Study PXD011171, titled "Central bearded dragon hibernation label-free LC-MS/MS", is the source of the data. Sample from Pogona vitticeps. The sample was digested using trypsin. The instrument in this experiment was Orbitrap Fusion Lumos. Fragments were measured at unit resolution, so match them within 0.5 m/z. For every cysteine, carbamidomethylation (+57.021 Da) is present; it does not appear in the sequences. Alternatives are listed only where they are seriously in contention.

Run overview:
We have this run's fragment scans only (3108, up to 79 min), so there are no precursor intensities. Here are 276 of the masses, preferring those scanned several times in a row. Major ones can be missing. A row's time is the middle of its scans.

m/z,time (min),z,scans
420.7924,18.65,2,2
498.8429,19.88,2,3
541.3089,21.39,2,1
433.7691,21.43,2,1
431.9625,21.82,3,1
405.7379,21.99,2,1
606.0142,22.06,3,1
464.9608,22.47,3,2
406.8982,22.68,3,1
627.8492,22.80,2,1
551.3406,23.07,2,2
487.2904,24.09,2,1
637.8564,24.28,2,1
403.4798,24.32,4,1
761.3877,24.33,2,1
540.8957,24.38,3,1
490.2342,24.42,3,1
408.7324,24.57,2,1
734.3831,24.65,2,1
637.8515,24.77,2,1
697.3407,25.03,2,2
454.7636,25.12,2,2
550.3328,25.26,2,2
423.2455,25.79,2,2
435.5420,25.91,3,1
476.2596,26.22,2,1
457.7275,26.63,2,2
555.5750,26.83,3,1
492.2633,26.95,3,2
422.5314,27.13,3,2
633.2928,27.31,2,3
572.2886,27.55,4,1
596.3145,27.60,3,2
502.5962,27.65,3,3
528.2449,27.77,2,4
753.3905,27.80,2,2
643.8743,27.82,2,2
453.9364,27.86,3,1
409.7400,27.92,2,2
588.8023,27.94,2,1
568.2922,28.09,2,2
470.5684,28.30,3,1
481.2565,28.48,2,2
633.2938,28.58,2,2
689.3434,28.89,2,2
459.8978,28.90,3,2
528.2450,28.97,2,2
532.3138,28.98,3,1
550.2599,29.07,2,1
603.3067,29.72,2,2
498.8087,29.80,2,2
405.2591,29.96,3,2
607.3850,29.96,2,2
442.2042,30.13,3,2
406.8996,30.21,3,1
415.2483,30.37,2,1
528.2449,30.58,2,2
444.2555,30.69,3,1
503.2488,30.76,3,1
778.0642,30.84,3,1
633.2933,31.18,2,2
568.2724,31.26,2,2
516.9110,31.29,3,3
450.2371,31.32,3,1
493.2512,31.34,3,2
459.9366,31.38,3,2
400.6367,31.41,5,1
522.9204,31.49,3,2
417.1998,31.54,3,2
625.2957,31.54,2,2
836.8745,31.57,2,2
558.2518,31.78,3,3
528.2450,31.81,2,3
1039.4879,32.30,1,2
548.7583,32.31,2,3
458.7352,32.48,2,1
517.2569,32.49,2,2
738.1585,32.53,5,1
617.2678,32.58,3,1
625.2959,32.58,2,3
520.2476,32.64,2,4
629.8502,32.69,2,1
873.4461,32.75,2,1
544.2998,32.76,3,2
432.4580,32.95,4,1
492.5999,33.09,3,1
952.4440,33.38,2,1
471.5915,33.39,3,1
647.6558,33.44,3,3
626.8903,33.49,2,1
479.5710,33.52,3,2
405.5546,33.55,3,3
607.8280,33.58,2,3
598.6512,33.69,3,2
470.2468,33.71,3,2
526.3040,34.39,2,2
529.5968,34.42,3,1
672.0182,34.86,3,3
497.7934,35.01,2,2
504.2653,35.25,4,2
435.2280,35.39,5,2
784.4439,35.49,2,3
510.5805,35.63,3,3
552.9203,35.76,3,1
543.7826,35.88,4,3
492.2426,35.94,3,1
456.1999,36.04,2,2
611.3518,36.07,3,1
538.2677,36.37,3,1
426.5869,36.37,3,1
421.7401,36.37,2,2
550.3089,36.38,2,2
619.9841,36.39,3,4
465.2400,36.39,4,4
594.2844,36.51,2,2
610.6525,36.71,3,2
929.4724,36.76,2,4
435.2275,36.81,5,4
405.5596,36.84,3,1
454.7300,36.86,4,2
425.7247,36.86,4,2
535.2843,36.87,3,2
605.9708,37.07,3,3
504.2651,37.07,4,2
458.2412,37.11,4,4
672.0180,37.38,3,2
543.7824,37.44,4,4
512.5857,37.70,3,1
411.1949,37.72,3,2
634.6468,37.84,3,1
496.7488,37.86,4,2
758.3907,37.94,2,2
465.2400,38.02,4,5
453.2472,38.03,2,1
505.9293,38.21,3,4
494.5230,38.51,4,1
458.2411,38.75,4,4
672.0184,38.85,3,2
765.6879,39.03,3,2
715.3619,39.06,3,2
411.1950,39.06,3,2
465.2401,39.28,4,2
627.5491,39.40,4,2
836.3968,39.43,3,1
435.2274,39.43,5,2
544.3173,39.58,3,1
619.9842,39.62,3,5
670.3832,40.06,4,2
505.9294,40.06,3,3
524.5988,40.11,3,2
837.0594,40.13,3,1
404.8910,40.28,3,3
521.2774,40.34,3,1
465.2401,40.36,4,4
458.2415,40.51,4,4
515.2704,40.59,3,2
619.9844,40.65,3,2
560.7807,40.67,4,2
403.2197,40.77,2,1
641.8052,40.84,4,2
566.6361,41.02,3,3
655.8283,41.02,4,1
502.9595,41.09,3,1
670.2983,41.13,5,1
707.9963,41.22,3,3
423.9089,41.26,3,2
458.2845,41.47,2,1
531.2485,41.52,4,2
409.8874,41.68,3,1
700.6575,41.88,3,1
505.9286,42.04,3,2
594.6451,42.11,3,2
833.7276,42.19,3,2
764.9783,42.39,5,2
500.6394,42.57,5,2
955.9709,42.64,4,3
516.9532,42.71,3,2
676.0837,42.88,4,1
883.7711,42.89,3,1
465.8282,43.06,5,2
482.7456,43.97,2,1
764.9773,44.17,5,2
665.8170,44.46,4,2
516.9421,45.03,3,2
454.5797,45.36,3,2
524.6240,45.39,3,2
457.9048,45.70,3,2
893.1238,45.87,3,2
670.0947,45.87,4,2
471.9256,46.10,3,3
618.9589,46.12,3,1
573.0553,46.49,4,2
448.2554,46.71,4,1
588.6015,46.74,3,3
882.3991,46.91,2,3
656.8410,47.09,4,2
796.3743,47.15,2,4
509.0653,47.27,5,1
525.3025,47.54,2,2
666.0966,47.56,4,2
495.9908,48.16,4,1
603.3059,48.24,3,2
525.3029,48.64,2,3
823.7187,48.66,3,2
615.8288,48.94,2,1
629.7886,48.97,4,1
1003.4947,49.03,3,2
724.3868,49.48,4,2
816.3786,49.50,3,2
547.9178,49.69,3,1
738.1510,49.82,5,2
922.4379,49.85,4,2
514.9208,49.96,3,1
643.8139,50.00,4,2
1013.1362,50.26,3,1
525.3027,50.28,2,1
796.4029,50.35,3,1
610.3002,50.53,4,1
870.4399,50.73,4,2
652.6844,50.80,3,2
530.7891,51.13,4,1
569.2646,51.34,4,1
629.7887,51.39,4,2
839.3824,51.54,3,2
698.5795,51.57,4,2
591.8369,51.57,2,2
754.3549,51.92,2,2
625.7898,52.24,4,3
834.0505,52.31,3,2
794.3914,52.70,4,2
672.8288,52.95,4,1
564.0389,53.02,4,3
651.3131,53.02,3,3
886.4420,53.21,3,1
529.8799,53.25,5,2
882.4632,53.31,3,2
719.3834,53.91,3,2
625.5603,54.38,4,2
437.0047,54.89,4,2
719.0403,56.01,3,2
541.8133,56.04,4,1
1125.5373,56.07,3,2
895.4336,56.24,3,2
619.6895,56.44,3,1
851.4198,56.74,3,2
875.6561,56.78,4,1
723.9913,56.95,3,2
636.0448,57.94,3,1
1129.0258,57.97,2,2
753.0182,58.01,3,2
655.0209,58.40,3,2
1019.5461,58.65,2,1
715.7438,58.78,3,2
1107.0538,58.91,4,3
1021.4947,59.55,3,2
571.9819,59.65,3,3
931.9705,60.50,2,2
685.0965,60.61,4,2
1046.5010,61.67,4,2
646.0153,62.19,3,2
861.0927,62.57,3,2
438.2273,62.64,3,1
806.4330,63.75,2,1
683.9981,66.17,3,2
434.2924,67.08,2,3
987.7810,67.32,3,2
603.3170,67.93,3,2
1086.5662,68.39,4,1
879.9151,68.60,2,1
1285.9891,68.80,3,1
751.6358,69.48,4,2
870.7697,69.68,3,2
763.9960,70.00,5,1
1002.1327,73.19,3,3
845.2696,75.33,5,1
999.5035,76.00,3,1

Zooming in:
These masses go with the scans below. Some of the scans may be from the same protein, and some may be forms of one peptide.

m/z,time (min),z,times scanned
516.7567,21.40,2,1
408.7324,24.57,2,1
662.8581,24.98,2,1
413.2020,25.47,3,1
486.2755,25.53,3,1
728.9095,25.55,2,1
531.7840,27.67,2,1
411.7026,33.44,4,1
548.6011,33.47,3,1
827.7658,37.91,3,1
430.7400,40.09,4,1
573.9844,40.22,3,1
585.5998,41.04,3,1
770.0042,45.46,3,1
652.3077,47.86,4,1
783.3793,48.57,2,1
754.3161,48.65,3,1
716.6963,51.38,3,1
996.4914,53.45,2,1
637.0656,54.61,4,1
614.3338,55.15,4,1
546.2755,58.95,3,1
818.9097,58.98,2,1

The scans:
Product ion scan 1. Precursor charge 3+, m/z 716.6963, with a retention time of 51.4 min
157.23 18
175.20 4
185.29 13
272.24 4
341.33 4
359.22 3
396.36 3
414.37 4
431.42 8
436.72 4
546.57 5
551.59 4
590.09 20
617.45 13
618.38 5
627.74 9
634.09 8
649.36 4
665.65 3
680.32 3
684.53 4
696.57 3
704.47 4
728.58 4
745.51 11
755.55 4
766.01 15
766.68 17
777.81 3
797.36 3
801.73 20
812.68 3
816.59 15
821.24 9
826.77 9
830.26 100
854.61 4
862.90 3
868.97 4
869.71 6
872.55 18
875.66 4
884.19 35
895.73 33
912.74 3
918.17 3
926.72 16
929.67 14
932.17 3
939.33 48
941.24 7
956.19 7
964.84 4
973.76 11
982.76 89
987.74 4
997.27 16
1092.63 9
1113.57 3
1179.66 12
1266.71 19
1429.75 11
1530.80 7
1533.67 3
Peaks accounted for:
175.20 → y1 +R
431.42 → y3 +QK
617.45 → y5 +AD
745.51 → y6 +K
816.59 → y7 +A
929.67 → y8 +L
1092.63 → y9 +Y
1179.66 → y10 +S
1266.71 → y11 +S
634.09 → y11²⁺
1429.75 → y12 +Y
1530.80 → y13 +T
766.01 → y13²⁺
801.73 → y14²⁺ +A
830.26 → y15²⁺ +G
895.73 → y16²⁺ +M
939.33 → y17²⁺ +S
982.76 → y18²⁺ +S
185.29 → b2 +AL
272.24 → b3 +S
359.22 → b4 +S
618.38 → b7 +MGA
766.68 → b15²⁺
987.74 → b19²⁺
414.37 → y3-NH3
821.24 → y15-H2O²⁺
973.76 → y18-H2O²⁺
341.33 → b4-H2O
157.23 → a2
Likeliest peptide: ALSSMGATYSSYLAKADQKR
Reliability: very strong, 99%
Could also be: n/a

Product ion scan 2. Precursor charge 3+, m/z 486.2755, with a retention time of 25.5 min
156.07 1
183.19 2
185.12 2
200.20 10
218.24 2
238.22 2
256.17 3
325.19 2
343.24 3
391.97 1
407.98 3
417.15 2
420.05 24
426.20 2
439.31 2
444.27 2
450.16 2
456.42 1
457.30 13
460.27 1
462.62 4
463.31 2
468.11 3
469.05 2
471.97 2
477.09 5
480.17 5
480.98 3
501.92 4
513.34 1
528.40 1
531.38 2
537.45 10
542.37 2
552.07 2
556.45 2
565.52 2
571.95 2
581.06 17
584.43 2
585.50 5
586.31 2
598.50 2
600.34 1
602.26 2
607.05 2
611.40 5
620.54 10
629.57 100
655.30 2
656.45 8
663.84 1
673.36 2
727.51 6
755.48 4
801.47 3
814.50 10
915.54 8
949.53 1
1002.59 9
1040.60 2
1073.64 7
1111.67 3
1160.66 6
Peaks accounted for:
457.30 → y5
585.50 → y6 +K
656.45 → y7 +A
727.51 → y8 +A
814.50 → y9 +S
407.98 → y9²⁺
915.54 → y10 +T
1002.59 → y11 +S
501.92 → y11²⁺
1073.64 → y12 +A
537.45 → y12²⁺
1160.66 → y13 +S
581.06 → y13²⁺
629.57 → y14²⁺ +P
420.05 → y14³⁺
200.20 → b2 +AK
542.37 → b6
801.47 → b9 +TSA
343.24 → y4-NH3
439.31 → y5-H2O
571.95 → y13-H2O²⁺
611.40 → b14-H2O²⁺
620.54 → b14²⁺ or y14-H2O²⁺
586.31 → y6+i
Likeliest peptide: AKPSASTSAAKPAAAK
Reliability: very strong, 99%
Could also be: n/a

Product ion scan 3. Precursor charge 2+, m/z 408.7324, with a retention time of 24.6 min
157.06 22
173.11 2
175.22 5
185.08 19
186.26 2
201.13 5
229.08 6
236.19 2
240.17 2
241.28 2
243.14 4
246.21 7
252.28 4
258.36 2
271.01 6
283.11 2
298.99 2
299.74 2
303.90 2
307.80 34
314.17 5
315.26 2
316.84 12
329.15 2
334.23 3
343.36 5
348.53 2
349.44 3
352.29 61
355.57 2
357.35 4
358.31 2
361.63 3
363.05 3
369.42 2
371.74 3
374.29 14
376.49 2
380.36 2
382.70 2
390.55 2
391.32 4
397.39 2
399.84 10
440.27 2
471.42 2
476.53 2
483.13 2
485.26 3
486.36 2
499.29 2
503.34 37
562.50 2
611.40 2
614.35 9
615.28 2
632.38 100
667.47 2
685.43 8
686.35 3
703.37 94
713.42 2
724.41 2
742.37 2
Peaks accounted for:
175.22 → y1 +R
246.21 → y2 +A
374.29 → y3 +K
503.34 → y4 +E
252.28 → y4²⁺
632.38 → y5 +E
316.84 → y5²⁺
703.37 → y6 +A
352.29 → y6²⁺
185.08 → b2 +LA
314.17 → b3 +E
229.08 → y2-NH3
357.35 → y3-NH3
485.26 → y4-H2O
307.80 → y5-H2O²⁺
685.43 → y6-H2O
157.06 → y1-H2O or a2
614.35 → y5-H2O or a6
399.84 → precursor-H2O²⁺
Likeliest peptide: LAEEKAR
Reliability: strong, 95%
Could also be: n/a

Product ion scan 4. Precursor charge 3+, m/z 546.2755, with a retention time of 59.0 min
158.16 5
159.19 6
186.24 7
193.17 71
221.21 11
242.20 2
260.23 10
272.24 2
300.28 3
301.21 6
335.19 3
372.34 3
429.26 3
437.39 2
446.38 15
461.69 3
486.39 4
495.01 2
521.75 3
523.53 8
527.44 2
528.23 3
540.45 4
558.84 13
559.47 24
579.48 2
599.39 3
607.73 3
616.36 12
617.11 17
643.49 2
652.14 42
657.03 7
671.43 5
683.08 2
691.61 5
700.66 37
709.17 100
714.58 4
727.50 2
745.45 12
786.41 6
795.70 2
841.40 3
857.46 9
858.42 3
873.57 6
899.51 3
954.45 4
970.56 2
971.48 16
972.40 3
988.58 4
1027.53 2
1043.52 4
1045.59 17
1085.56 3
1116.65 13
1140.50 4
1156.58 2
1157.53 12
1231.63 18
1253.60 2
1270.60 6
Peaks accounted for:
260.23 → y2 +LK
446.38 → y3 +W
559.47 → y4 +I
745.45 → y5 +W
873.57 → y6 +K
437.39 → y6²⁺
988.58 → y7 +D
1045.59 → y8 +G
523.53 → y8²⁺
1116.65 → y9 +A
558.84 → y9²⁺
1231.63 → y10 +D
616.36 → y10²⁺
652.14 → y11²⁺ +A
709.17 → y12²⁺ +N
221.21 → b2 +GY
335.19 → b3 +N
242.20 → y2-H2O
727.50 → y5-H2O
970.56 → y7-H2O
971.48 → y7-NH3
193.17 → a2
159.19 → imm. W
972.40 → y7-NH3+i
Likeliest peptide: GYNADAGDKWIWLK
Reliability: very strong, 99%
Could also be: n/a

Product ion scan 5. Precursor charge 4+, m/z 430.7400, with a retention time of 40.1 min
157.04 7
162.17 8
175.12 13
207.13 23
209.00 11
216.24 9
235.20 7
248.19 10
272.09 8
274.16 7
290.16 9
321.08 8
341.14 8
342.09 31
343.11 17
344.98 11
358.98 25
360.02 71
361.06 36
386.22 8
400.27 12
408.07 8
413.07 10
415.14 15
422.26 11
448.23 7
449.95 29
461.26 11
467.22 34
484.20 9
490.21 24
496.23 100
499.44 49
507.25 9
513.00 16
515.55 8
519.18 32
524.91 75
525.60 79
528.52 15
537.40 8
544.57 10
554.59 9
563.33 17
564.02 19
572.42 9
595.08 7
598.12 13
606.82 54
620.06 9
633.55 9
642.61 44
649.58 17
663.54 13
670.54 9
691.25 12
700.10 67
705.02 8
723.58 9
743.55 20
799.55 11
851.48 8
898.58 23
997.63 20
Peaks accounted for:
248.19 → y2 +TK
515.55 → y5 +PGL
572.42 → y6 +G
799.55 → y8 +AR
898.58 → y9 +V
449.95 → y9²⁺
997.63 → y10 +V
499.44 → y10²⁺
563.33 → y11²⁺ +K
606.82 → y12²⁺ +S
642.61 → y13²⁺ +A
700.10 → y14²⁺ +D
467.22 → y14³⁺
743.55 → y15²⁺ +S
496.23 → y15³⁺
235.20 → b2 +FS
461.26 → b9²⁺
525.60 → b16³⁺
207.13 → a2
400.27 → y8²⁺ or y4-H2O
Likeliest peptide: FSSDASKVVARGPGLTK
Reliability: very strong, 99%
Could also be: n/a

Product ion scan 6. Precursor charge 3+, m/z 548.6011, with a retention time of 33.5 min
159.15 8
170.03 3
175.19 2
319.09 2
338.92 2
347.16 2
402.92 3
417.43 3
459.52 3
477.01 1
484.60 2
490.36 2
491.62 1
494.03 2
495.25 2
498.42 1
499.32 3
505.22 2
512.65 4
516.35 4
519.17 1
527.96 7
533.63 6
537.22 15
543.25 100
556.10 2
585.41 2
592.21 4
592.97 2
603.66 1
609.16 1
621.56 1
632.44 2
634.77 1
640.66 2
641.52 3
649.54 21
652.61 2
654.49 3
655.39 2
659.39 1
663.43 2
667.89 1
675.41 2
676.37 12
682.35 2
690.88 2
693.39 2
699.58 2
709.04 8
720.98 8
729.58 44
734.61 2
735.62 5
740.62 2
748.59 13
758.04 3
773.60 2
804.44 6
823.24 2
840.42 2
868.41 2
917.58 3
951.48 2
Peaks accounted for:
516.35 → y4
676.37 → y5 +C
804.44 → y6 +K
402.92 → y6²⁺
917.58 → y7 +L
459.52 → y7²⁺
527.96 → y8²⁺ +H
649.54 → y10²⁺ +NE
729.58 → y11²⁺ +C
499.32 → y4-NH3
159.15 → imm. W
Likeliest peptide: WCNEHLKCVNKR
Reliability: very strong, 99%
Could also be: n/a

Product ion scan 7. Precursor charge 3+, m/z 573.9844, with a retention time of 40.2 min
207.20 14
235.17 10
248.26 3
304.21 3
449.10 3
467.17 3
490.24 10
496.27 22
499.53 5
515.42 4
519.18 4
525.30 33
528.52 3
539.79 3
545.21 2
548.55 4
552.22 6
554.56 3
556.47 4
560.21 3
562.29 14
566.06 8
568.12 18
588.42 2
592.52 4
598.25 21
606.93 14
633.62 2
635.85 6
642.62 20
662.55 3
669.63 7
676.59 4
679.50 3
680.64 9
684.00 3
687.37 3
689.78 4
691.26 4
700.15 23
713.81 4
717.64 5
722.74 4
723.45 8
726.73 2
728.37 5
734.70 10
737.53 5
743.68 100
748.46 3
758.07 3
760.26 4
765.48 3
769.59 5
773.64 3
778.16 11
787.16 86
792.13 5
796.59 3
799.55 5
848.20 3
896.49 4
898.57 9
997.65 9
Same neutral mass as scan 5, in a different charge state and at about the same time. Recurring here: that scan's y8, y9, y10, y10²⁺, y12²⁺, y13²⁺, y14²⁺ and y15²⁺.
Peaks accounted for:
248.26 → y2 +TK
515.42 → y5 +PGL
799.55 → y8 +ARG
898.57 → y9 +V
997.65 → y10 +V
499.53 → y10²⁺
606.93 → y12²⁺ +SK
642.62 → y13²⁺ +A
700.15 → y14²⁺ +D
743.68 → y15²⁺ +S
787.16 → y16²⁺ +S
235.17 → b2 +FS
723.45 → b7
680.64 → b14²⁺
734.70 → y15-H2O²⁺
778.16 → y16-H2O²⁺
304.21 → b3-H2O
490.24 → b5-H2O
566.06 → b11-H2O²⁺
207.20 → a2
525.30 → y16³⁺ or b16³⁺
568.12 → precursor-H2O³⁺
Likeliest peptide: FSSDASKVVARGPGLTK
Reliability: very strong, 99%
Could also be: n/a

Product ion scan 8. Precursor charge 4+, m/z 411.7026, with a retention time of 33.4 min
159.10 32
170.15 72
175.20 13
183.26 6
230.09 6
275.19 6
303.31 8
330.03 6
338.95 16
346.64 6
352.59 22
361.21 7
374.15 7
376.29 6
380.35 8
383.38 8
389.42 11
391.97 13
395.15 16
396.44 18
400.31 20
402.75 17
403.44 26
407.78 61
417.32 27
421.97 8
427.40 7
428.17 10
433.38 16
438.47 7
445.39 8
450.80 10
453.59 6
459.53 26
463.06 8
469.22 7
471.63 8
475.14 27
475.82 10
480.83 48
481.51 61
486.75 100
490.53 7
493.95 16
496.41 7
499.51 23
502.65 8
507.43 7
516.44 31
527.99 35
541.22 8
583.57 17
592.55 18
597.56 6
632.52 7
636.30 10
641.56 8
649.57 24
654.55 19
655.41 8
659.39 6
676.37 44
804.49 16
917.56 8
Same neutral mass as scan 6, in a different charge state and at about the same time. Shared peaks include scan 6's y4, y5, y6, y6²⁺, y7, y7²⁺, y8²⁺ and y10²⁺.
Peaks accounted for:
175.20 → y1 +R
303.31 → y2 +K
417.32 → y3 +N
516.44 → y4 +V
676.37 → y5 +C
338.95 → y5²⁺
804.49 → y6 +K
402.75 → y6²⁺
917.56 → y7 +L
459.53 → y7²⁺
527.99 → y8²⁺ +H
352.59 → y8³⁺
592.55 → y9²⁺ +E
649.57 → y10²⁺ +N
486.75 → y11³⁺ +C
400.31 → y3-NH3
659.39 → y5-NH3
475.82 → b7-H2O²⁺
433.38 → y10³⁺ or a3
159.10 → imm. W
Likeliest peptide: WCNEHLKCVNKR
Reliability: very strong, 99%
Could also be: n/a

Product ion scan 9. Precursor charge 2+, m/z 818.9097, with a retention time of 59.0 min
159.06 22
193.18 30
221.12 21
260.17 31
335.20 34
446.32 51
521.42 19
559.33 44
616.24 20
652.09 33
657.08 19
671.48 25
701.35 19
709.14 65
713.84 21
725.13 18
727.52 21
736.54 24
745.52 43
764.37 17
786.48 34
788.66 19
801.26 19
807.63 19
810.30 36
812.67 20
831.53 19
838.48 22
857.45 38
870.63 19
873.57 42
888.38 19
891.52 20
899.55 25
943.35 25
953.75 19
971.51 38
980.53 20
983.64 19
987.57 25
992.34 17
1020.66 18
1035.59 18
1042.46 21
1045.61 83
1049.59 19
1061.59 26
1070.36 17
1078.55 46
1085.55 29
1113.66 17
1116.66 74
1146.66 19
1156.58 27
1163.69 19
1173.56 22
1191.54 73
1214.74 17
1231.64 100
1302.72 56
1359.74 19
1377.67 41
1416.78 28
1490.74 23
Same neutral mass as scan 4, in a different charge state and at about the same time. Shared peaks include scan 4's y4, y5, y6, y8, y9, y10, y11²⁺ and y12²⁺.
Peaks accounted for:
260.17 → y2 +LK
446.32 → y3 +W
559.33 → y4 +I
745.52 → y5 +W
873.57 → y6 +K
1045.61 → y8 +GD
1116.66 → y9 +A
1231.64 → y10 +D
1302.72 → y11 +A
652.09 → y11²⁺
1416.78 → y12 +N
709.14 → y12²⁺
221.12 → b2 +GY
335.20 → b3 +N
764.37 → b8
1078.55 → b10 +KW
1191.54 → b11 +I
1377.67 → b12 +W
1490.74 → b13 +L
727.52 → y5-H2O
1214.74 → y10-NH3
1173.56 → b11-H2O
1359.74 → b12-H2O
193.18 → a2
810.30 → precursor-H2O²⁺
159.06 → imm. W
Likeliest peptide: GYNADAGDKWIWLK
Reliability: very strong, 99%
Could also be: n/a

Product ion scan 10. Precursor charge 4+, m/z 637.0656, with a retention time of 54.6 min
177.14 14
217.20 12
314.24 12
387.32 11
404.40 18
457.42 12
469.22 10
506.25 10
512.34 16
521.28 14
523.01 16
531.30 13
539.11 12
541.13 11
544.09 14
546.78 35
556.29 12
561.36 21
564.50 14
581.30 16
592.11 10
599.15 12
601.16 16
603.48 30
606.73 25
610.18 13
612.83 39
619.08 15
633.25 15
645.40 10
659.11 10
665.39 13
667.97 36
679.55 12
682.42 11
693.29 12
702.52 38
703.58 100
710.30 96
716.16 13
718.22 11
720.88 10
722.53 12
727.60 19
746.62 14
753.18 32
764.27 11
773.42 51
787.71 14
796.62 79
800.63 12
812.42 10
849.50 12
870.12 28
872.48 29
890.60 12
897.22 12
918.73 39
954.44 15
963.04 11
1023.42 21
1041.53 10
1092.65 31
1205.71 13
Peaks accounted for:
457.42 → y4
645.40 → y6 +TS
702.52 → y7 +G
773.42 → y8 +A
387.32 → y8²⁺
872.48 → y9 +V
1092.65 → y11 +GY
546.78 → y11²⁺
1205.71 → y12 +L
603.48 → y12²⁺
667.97 → y13²⁺ +E
703.58 → y14²⁺ +A
753.18 → y15²⁺ +V
796.62 → y16²⁺ +S
870.12 → y17²⁺ +F
918.73 → y18²⁺ +P
612.83 → y18³⁺
581.30 → b6
710.30 → b7 +E
404.40 → b8²⁺ +P
954.44 → b9 +F
1041.53 → b10 +S
521.28 → b10²⁺
727.60 → b14²⁺
506.25 → b5-H2O
693.29 → b7-NH3
1023.42 → b10-H2O
Likeliest peptide: SHNQGGEPFSVAELGYVAGTSPRGK
Reliability: very strong, 99%
Could also be: n/a

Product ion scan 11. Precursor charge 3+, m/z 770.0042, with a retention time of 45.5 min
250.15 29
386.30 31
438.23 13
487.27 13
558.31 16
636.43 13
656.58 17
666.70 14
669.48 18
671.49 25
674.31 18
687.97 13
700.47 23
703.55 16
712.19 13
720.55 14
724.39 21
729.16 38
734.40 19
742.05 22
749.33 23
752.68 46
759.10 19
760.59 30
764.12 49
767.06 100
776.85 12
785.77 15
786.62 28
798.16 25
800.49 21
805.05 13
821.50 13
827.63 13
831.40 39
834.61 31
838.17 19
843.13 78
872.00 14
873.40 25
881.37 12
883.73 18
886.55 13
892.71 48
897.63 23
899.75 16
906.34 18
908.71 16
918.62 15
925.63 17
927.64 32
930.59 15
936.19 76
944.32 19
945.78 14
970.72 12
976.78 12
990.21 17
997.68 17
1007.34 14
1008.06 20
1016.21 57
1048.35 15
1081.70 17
Peaks accounted for:
386.30 → y4
487.27 → y5 +T
558.31 → y6 +A
671.49 → y7 +L
831.40 → y8 +C
1081.70 → y10 +HL
700.47 → y13²⁺ +GCT
729.16 → y14²⁺ +G
843.13 → y16²⁺ +NN
892.71 → y17²⁺ +V
936.19 → y18²⁺ +S
1016.21 → y19²⁺ +C
438.23 → b3 +NYC
250.15 → a2
764.12 → precursor-H2O³⁺
Likeliest peptide: NYCSVNNGGCTHLCLATPGGR
Reliability: very strong, 99%
Could also be: n/a

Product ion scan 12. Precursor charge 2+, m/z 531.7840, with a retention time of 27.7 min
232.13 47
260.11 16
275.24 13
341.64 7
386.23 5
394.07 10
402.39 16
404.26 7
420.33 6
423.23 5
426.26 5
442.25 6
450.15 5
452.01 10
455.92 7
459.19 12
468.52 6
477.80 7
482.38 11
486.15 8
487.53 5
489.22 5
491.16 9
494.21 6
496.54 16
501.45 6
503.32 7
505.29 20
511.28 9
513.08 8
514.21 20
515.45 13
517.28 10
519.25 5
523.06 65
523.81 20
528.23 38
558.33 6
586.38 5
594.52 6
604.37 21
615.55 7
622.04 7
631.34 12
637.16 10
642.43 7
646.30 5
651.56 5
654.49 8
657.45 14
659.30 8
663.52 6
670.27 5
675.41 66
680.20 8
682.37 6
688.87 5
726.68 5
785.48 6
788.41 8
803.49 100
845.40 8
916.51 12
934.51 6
Peaks accounted for:
275.24 → y3 +GAK
404.26 → y4 +E
505.29 → y5 +T
604.37 → y6 +V
675.41 → y7 +A
803.49 → y8 +K
402.39 → y8²⁺
452.01 → y9²⁺ +V
260.11 → b2 +CV
459.19 → b4 +KA
558.33 → b5 +V
659.30 → b6 +T
788.41 → b7 +E
845.40 → b8 +G
916.51 → b9 +A
386.23 → y4-H2O
586.38 → y6-H2O
657.45 → y7-H2O
785.48 → y8-H2O
442.25 → b4-NH3
642.43 → b6-NH3
232.13 → a2
631.34 → a6
523.06 → precursor-H2O²⁺
Likeliest peptide: CVKAVTEGAK
Reliability: very strong, 99%
Could also be: n/a

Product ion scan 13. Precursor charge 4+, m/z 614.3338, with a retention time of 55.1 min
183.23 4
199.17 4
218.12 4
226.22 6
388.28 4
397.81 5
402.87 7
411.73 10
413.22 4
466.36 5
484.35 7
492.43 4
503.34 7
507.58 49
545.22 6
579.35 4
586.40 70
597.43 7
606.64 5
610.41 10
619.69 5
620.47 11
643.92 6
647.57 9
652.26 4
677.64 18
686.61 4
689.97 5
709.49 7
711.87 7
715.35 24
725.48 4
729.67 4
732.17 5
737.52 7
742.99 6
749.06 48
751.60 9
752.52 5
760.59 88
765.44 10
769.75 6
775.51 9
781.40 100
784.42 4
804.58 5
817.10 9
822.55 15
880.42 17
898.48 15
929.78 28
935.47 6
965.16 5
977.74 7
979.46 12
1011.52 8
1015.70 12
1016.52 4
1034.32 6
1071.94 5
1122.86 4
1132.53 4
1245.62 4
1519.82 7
Peaks accounted for:
388.28 → y3 +IQK
503.34 → y4 +D
765.44 → y6 +FD
880.42 → y7 +D
979.46 → y8 +V
647.57 → y11²⁺ +GEK
711.87 → y12²⁺ +E
1519.82 → y13 +P
760.59 → y13²⁺
507.58 → y13³⁺
817.10 → y14²⁺ +I
929.78 → y16²⁺ +PK
620.47 → y16³⁺
965.16 → y17²⁺ +A
677.64 → y18³⁺ +T
715.35 → y19³⁺ +L
1122.86 → y20²⁺ +T
749.06 → y20³⁺
781.40 → y21³⁺ +P
597.43 → b6
822.55 → b8 +PK
411.73 → b8²⁺
1034.32 → b19²⁺
751.60 → y13-H2O²⁺
579.35 → b6-H2O
804.58 → b8-H2O
183.23 → a2
775.51 → y21-H2O³⁺ or y21-NH3³⁺
1015.70 → y18²⁺ or b10-NH3
Likeliest peptide: IPTLTAPKIPEGEKVDFDDIQK
Reliability: very strong, 99%
Could also be: n/a

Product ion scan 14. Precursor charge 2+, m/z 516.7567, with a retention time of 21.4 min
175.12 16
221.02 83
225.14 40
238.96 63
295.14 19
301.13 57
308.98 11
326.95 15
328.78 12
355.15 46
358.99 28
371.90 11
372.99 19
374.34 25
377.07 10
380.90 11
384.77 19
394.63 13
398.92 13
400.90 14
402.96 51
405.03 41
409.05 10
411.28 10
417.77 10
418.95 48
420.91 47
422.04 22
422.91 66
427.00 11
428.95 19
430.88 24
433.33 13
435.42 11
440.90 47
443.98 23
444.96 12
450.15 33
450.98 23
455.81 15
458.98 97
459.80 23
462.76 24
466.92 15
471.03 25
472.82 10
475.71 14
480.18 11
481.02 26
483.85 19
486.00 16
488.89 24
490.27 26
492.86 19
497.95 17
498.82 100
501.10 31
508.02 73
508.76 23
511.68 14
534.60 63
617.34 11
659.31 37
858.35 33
Peaks accounted for: nothing assigned
Likeliest peptide: no confident match

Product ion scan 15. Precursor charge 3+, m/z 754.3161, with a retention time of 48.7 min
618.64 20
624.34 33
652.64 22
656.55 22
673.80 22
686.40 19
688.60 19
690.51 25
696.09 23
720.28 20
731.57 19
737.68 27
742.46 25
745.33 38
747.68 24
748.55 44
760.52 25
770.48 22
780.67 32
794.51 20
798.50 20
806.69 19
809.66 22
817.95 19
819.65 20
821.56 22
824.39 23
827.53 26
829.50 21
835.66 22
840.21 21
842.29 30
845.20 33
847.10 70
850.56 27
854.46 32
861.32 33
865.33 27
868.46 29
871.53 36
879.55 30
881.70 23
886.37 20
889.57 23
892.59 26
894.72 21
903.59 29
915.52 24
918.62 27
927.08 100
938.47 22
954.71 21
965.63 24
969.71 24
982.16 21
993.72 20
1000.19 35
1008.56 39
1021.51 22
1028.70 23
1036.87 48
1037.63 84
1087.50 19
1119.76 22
Peaks accounted for:
690.51 → y6
861.32 → y8 +GN
624.34 → y11²⁺ +DRD
673.80 → y12²⁺ +V
847.10 → y14²⁺ +WC
927.08 → y15²⁺ +C
1008.56 → y16²⁺ +Y
1036.87 → y17²⁺ +G
1087.50 → y18²⁺ +T
993.72 → b17²⁺
748.55 → precursor-H2O³⁺
Likeliest peptide: STGYCWCVDRDGNEIDGTR
Reliability: very strong, 99%
Could also be: n/a

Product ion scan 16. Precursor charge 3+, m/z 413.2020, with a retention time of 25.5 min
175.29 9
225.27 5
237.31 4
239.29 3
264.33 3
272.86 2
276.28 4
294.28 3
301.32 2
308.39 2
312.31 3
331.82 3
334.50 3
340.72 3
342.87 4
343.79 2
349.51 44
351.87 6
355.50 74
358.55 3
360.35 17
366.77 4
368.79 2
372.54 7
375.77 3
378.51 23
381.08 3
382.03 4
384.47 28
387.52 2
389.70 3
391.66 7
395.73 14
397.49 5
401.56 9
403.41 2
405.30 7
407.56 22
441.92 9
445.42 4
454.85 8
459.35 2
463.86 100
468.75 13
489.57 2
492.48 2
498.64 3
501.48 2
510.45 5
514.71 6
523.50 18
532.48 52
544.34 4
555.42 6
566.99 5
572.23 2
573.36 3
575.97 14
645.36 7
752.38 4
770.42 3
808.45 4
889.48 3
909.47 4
Peaks accounted for:
405.30 → y3 +TER
331.82 → y5²⁺ +TR
463.86 → y7²⁺ +TY
575.97 → y9²⁺ +SH
384.47 → y9³⁺
312.31 → b3 +SSH
454.85 → y7-H2O²⁺
378.51 → y9-H2O³⁺
175.29 → y1 or b2
349.51 → y8-H2O³⁺ or b9-H2O³⁺
355.50 → y8³⁺ or b9³⁺
523.50 → b9-H2O²⁺ or y8-H2O²⁺
532.48 → y8²⁺ or b9²⁺
407.56 → precursor-H2O³⁺
Likeliest peptide: SSHTYTRTER
Reliability: strong, 95%
Could also be: n/a

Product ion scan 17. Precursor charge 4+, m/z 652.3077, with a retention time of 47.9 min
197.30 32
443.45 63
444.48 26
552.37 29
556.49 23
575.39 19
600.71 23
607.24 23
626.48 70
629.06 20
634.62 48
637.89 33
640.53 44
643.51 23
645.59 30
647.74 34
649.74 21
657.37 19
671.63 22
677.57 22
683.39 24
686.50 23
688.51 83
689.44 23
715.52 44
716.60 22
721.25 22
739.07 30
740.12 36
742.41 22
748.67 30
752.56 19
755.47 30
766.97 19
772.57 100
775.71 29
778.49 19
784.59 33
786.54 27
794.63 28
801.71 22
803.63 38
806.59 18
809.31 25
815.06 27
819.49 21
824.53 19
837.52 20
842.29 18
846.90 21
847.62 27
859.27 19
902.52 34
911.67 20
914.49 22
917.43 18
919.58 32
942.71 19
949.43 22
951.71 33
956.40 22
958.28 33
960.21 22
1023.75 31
Peaks accounted for:
956.40 → y7
552.37 → y8²⁺ +F
645.59 → y10²⁺ +GE
803.63 → y13²⁺ +QTS
846.90 → y14²⁺ +S
911.67 → y15²⁺ +E
960.21 → y16²⁺ +P
640.53 → y16³⁺
721.25 → y18³⁺ +EL
575.39 → b5
914.49 → b8 +LPE
752.56 → b14²⁺
Likeliest peptide: TKSEELPESQTSGEFYEKYEPK
Reliability: strong, 90%
Could also be: n/a

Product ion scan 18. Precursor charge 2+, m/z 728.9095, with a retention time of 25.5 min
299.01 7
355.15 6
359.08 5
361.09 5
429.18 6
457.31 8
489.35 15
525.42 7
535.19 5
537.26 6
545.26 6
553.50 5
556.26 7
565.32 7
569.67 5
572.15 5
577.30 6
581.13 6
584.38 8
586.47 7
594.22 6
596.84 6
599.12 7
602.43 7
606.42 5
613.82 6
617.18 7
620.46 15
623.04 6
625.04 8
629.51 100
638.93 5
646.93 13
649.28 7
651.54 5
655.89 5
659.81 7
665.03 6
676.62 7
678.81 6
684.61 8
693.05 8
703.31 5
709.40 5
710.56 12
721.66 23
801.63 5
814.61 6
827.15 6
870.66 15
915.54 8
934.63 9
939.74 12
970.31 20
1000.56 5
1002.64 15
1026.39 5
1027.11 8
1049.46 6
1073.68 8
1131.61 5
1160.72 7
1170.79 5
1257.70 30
Same neutral mass as scan 2, at another charge and at about the same time. The peaks in common include that scan's y5, y9, y10, y11, y12, y13 and y14²⁺.
Peaks accounted for:
457.31 → y5
814.61 → y9
915.54 → y10 +T
1002.64 → y11 +S
1073.68 → y12 +A
1160.72 → y13 +S
1257.70 → y14 +P
629.51 → y14²⁺
1000.56 → b11
684.61 → y15-H2O²⁺
525.42 → b6-NH3
646.93 → b15-H2O²⁺
620.46 → b14²⁺ or y14-H2O²⁺
Likeliest peptide: AKPSASTSAAKPAAAK
Reliability: very strong, 99%
Could also be: n/a

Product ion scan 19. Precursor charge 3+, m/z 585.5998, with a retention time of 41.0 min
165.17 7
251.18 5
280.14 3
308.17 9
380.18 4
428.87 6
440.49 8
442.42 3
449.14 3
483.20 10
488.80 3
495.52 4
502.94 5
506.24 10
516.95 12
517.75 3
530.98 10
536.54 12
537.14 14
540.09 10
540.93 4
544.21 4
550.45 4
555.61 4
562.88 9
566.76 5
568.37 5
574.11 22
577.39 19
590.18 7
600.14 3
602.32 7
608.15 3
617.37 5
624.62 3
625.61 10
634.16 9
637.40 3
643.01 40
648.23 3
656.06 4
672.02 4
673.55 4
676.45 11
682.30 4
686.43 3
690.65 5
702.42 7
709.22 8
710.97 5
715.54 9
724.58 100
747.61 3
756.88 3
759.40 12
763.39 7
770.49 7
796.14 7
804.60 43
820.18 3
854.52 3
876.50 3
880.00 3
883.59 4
Peaks accounted for:
449.14 → y3 +NCR
506.24 → y4 +G
577.39 → y5 +A
676.45 → y6 +V
763.39 → y7 +S
876.50 → y8 +L
516.95 → y9²⁺ +R
643.01 → y11²⁺ +HD
724.58 → y12²⁺ +Y
804.60 → y13²⁺ +C
308.17 → b2 +FC
540.09 → b8²⁺
625.61 → b10²⁺ +VA
710.97 → b12²⁺ +GN
634.16 → y11-H2O²⁺
715.54 → y12-H2O²⁺
280.14 → a2
Likeliest peptide: FCYHDRLSVAGNCR
Reliability: very strong, 99%
Could also be: n/a

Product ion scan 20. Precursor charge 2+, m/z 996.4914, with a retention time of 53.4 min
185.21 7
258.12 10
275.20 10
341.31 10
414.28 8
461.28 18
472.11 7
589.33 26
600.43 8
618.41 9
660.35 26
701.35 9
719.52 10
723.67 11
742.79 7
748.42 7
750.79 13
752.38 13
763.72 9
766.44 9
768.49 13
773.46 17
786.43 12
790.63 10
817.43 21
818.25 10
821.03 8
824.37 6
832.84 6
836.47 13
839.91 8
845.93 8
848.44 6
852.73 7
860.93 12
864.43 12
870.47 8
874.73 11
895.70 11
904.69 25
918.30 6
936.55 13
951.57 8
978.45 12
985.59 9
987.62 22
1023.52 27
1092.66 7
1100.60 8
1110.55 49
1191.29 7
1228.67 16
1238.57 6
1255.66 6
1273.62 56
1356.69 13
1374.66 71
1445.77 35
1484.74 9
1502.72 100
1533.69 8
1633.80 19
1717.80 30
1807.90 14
Compared with scan 1, the neutral mass is about 156.10 Da lighter. The peaks in common include that scan's b2, b7 and b15²⁺. Shifted by that mass: scan 1's y3 to 275.20 (y2 here), y5 to 461.28 (y4 here), y6 to 589.33 (y5 here), y7 to 660.35 (y6 here), y8 to 773.46 (y7 here).
Peaks accounted for:
275.20 → y2 +QK
461.28 → y4 +AD
589.33 → y5 +K
660.35 → y6 +A
773.46 → y7 +L
936.55 → y8 +Y
1023.52 → y9 +S
1110.55 → y10 +S
1273.62 → y11 +Y
1374.66 → y12 +T
1445.77 → y13 +A
723.67 → y13²⁺
1502.72 → y14 +G
1633.80 → y15 +M
817.43 → y15²⁺
860.93 → y16²⁺ +S
1807.90 → y17 +S
904.69 → y17²⁺
185.21 → b2 +AL
618.41 → b7
719.52 → b8 +T
766.44 → b15²⁺
1717.80 → b17 +AD
258.12 → y2-NH3
1092.66 → y10-H2O
1255.66 → y11-H2O
1356.69 → y12-H2O
1484.74 → y14-H2O
742.79 → y14-H2O²⁺
341.31 → b4-H2O
472.11 → b5-H2O
600.43 → b7-H2O
701.35 → b8-H2O
864.43 → b9-H2O
987.62 → precursor-H2O²⁺
Likeliest peptide: ALSSMGATYSSYLAKADQK
Reliability: very strong, 99%
Could also be: n/a

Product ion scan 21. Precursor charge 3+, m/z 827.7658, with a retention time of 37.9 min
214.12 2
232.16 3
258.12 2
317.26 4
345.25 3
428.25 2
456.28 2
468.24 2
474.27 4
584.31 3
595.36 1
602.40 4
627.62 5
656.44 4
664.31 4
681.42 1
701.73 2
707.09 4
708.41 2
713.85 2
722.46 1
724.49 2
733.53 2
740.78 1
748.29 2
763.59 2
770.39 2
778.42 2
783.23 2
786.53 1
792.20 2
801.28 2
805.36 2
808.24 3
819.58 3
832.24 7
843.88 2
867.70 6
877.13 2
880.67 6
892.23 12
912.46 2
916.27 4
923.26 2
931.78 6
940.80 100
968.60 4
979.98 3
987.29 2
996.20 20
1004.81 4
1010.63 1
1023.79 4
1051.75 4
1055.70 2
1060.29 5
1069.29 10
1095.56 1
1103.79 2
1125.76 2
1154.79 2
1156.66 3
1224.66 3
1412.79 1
Peaks accounted for:
317.26 → y3 +VAK
656.44 → y6 +PEL
968.60 → y9 +PSK
1055.70 → y10 +S
1156.66 → y11 +T
808.24 → y15²⁺
892.23 → y17²⁺ +PA
940.80 → y18²⁺ +P
1004.81 → y19²⁺ +Q
1069.29 → y20²⁺ +E
232.16 → b3 +SSG
345.25 → b4 +L
474.27 → b5 +E
602.40 → b6 +Q
456.28 → b5-H2O
584.31 → b6-H2O
778.42 → b8-H2O
Likeliest peptide: SSGLEQPPASDQKTSPSKPELVAK
Reliability: very strong, 99%
Could also be: n/a

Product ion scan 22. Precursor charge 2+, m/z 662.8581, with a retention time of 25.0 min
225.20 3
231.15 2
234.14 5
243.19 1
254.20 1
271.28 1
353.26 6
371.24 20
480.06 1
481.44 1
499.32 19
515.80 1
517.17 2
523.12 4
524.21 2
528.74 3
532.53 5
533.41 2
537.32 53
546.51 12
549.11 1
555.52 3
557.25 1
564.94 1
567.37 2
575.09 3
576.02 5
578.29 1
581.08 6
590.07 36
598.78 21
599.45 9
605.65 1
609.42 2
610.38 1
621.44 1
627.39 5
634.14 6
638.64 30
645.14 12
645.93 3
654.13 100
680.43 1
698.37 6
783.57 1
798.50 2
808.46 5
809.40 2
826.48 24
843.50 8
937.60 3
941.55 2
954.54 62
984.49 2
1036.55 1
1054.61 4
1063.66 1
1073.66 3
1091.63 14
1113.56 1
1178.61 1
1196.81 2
Peaks accounted for:
234.14 → y2 +SK
371.24 → y3 +H
1054.61 → y9
954.54 → b8
1091.63 → b9 +H
546.51 → b9²⁺
1178.61 → b10 +S
590.07 → b10²⁺
353.26 → y3-H2O
937.60 → b8-NH3
1073.66 → b9-H2O
537.32 → b9-H2O²⁺
599.45 → a5
499.32 → b4 or y4
826.48 → y7 or b7
654.13 → precursor-H2O²⁺
Likeliest peptide: NRIDQAQKHSK
Reliability: very strong, 99%
Could also be: n/a

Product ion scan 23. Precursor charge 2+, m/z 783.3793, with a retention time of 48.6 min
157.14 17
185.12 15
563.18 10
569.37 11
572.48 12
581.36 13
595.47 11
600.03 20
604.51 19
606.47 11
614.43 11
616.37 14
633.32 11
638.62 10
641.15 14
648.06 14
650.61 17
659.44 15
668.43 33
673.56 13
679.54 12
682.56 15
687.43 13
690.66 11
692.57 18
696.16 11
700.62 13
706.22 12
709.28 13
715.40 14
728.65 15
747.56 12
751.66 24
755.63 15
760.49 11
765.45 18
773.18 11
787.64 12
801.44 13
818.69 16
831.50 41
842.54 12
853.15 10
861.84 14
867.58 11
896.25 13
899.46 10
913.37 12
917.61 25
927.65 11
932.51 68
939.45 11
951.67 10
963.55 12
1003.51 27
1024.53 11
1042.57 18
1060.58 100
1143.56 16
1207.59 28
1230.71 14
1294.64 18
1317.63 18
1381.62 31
Relative to scan 20, this peptide measures about 426.22 Da lighter. The peaks in common include scan 20's b2. Moved by the same mass, divided by the ion's charge: that scan's y15 to 1207.59 (y11 here), y15²⁺ to 604.51 (y11²⁺ here), y16²⁺ to 648.06 (y12²⁺ here), y17 to 1381.62 (y13 here).
Peaks accounted for:
581.36 → y5
668.43 → y6 +S
831.50 → y7 +Y
932.51 → y8 +T
1003.51 → y9 +A
1060.58 → y10 +G
1207.59 → y11 +M(+15.99)
604.51 → y11²⁺
1294.64 → y12 +S
648.06 → y12²⁺
1381.62 → y13 +S
185.12 → b2 +AL
563.18 → b6
1042.57 → y10-H2O
616.37 → b7-H2O
157.14 → a2
Likeliest peptide: ALSSM(+15.99)GATYSSYLAK
Reliability: very strong, 99%
Could also be: n/a

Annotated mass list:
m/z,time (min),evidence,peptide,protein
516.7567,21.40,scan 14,unknown,-
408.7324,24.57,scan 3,LAEEKAR,TNNT3
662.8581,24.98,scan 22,NRIDQAQKHSK,TNNT3
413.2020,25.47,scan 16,SSHTYTRTER,FLNC
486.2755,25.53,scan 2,AKPSASTSAAKPAAAK,Microtubule-associated protein (A0ABM5GME4)
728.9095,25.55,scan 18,AKPSASTSAAKPAAAK,Microtubule-associated protein (A0ABM5GME4)
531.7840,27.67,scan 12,CVKAVTEGAK,NDUFS1
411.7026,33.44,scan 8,WCNEHLKCVNKR,FLNC
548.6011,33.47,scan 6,WCNEHLKCVNKR,FLNC
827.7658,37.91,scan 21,SSGLEQPPASDQKTSPSKPELVAK,Microtubule-associated protein (A0ABM5GME4)
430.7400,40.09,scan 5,FSSDASKVVARGPGLTK,FLNC
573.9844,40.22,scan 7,FSSDASKVVARGPGLTK,FLNC
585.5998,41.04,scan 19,FCYHDRLSVAGNCR,NDUFS1
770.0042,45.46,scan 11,NYCSVNNGGCTHLCLATPGGR,NID1
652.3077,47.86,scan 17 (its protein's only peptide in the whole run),TKSEELPESQTSGEFYEKYEPK,PHKG1 (rests on one peptide)
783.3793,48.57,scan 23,ALSSM(+15.99)GATYSSYLAK,TNNT3
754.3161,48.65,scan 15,STGYCWCVDRDGNEIDGTR,NID1
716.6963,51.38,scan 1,ALSSMGATYSSYLAKADQKR,TNNT3
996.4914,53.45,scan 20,ALSSMGATYSSYLAKADQK,TNNT3
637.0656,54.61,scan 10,SHNQGGEPFSVAELGYVAGTSPRGK,Microtubule-associated protein (A0ABM5GME4)
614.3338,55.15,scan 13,IPTLTAPKIPEGEKVDFDDIQK,TNNT3
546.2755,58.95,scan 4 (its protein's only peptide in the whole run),GYNADAGDKWIWLK,NDUFA10 (rests on one peptide)
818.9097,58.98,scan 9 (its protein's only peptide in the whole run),GYNADAGDKWIWLK,NDUFA10 (rests on one peptide)

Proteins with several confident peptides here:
- Scans 1, 3, 13, 20, 22 and 23: 6 peptides of Troponin T, fast skeletal muscle (TNNT3, A0ABM5FL80). These scans cover residues 23-44, 104-110, 129-148 and 216-226 of its 239 residues.
- Scans 2, 10, 18 and 21: 3 peptides of Microtubule-associated protein (LOC110082539, A0ABM5GME4). These scans cover residues 672-696, 1388-1411 and 2058-2073 of its 2535 residues.
- Scans 5, 6, 7, 8 and 16: 3 peptides of Filamin-C isoform X1 (FLNC, A0ABM5GLI9). These scans cover residues 48-59, 2185-2194 and 2639-2655 of its 2733 residues.
- Scans 11 and 15: 2 peptides of Nidogen-1 (NID1, A0A6J0T6Z0). These scans cover residues 883-901 and 1201-1221 of its 1238 residues.
- Scans 12 and 19: 2 peptides of NADH-ubiquinone oxidoreductase 75 kDa subunit, mitochondrial (NDUFS1, A0ABM5EMY0). These scans cover residues 64-77 and 711-720 of its 728 residues.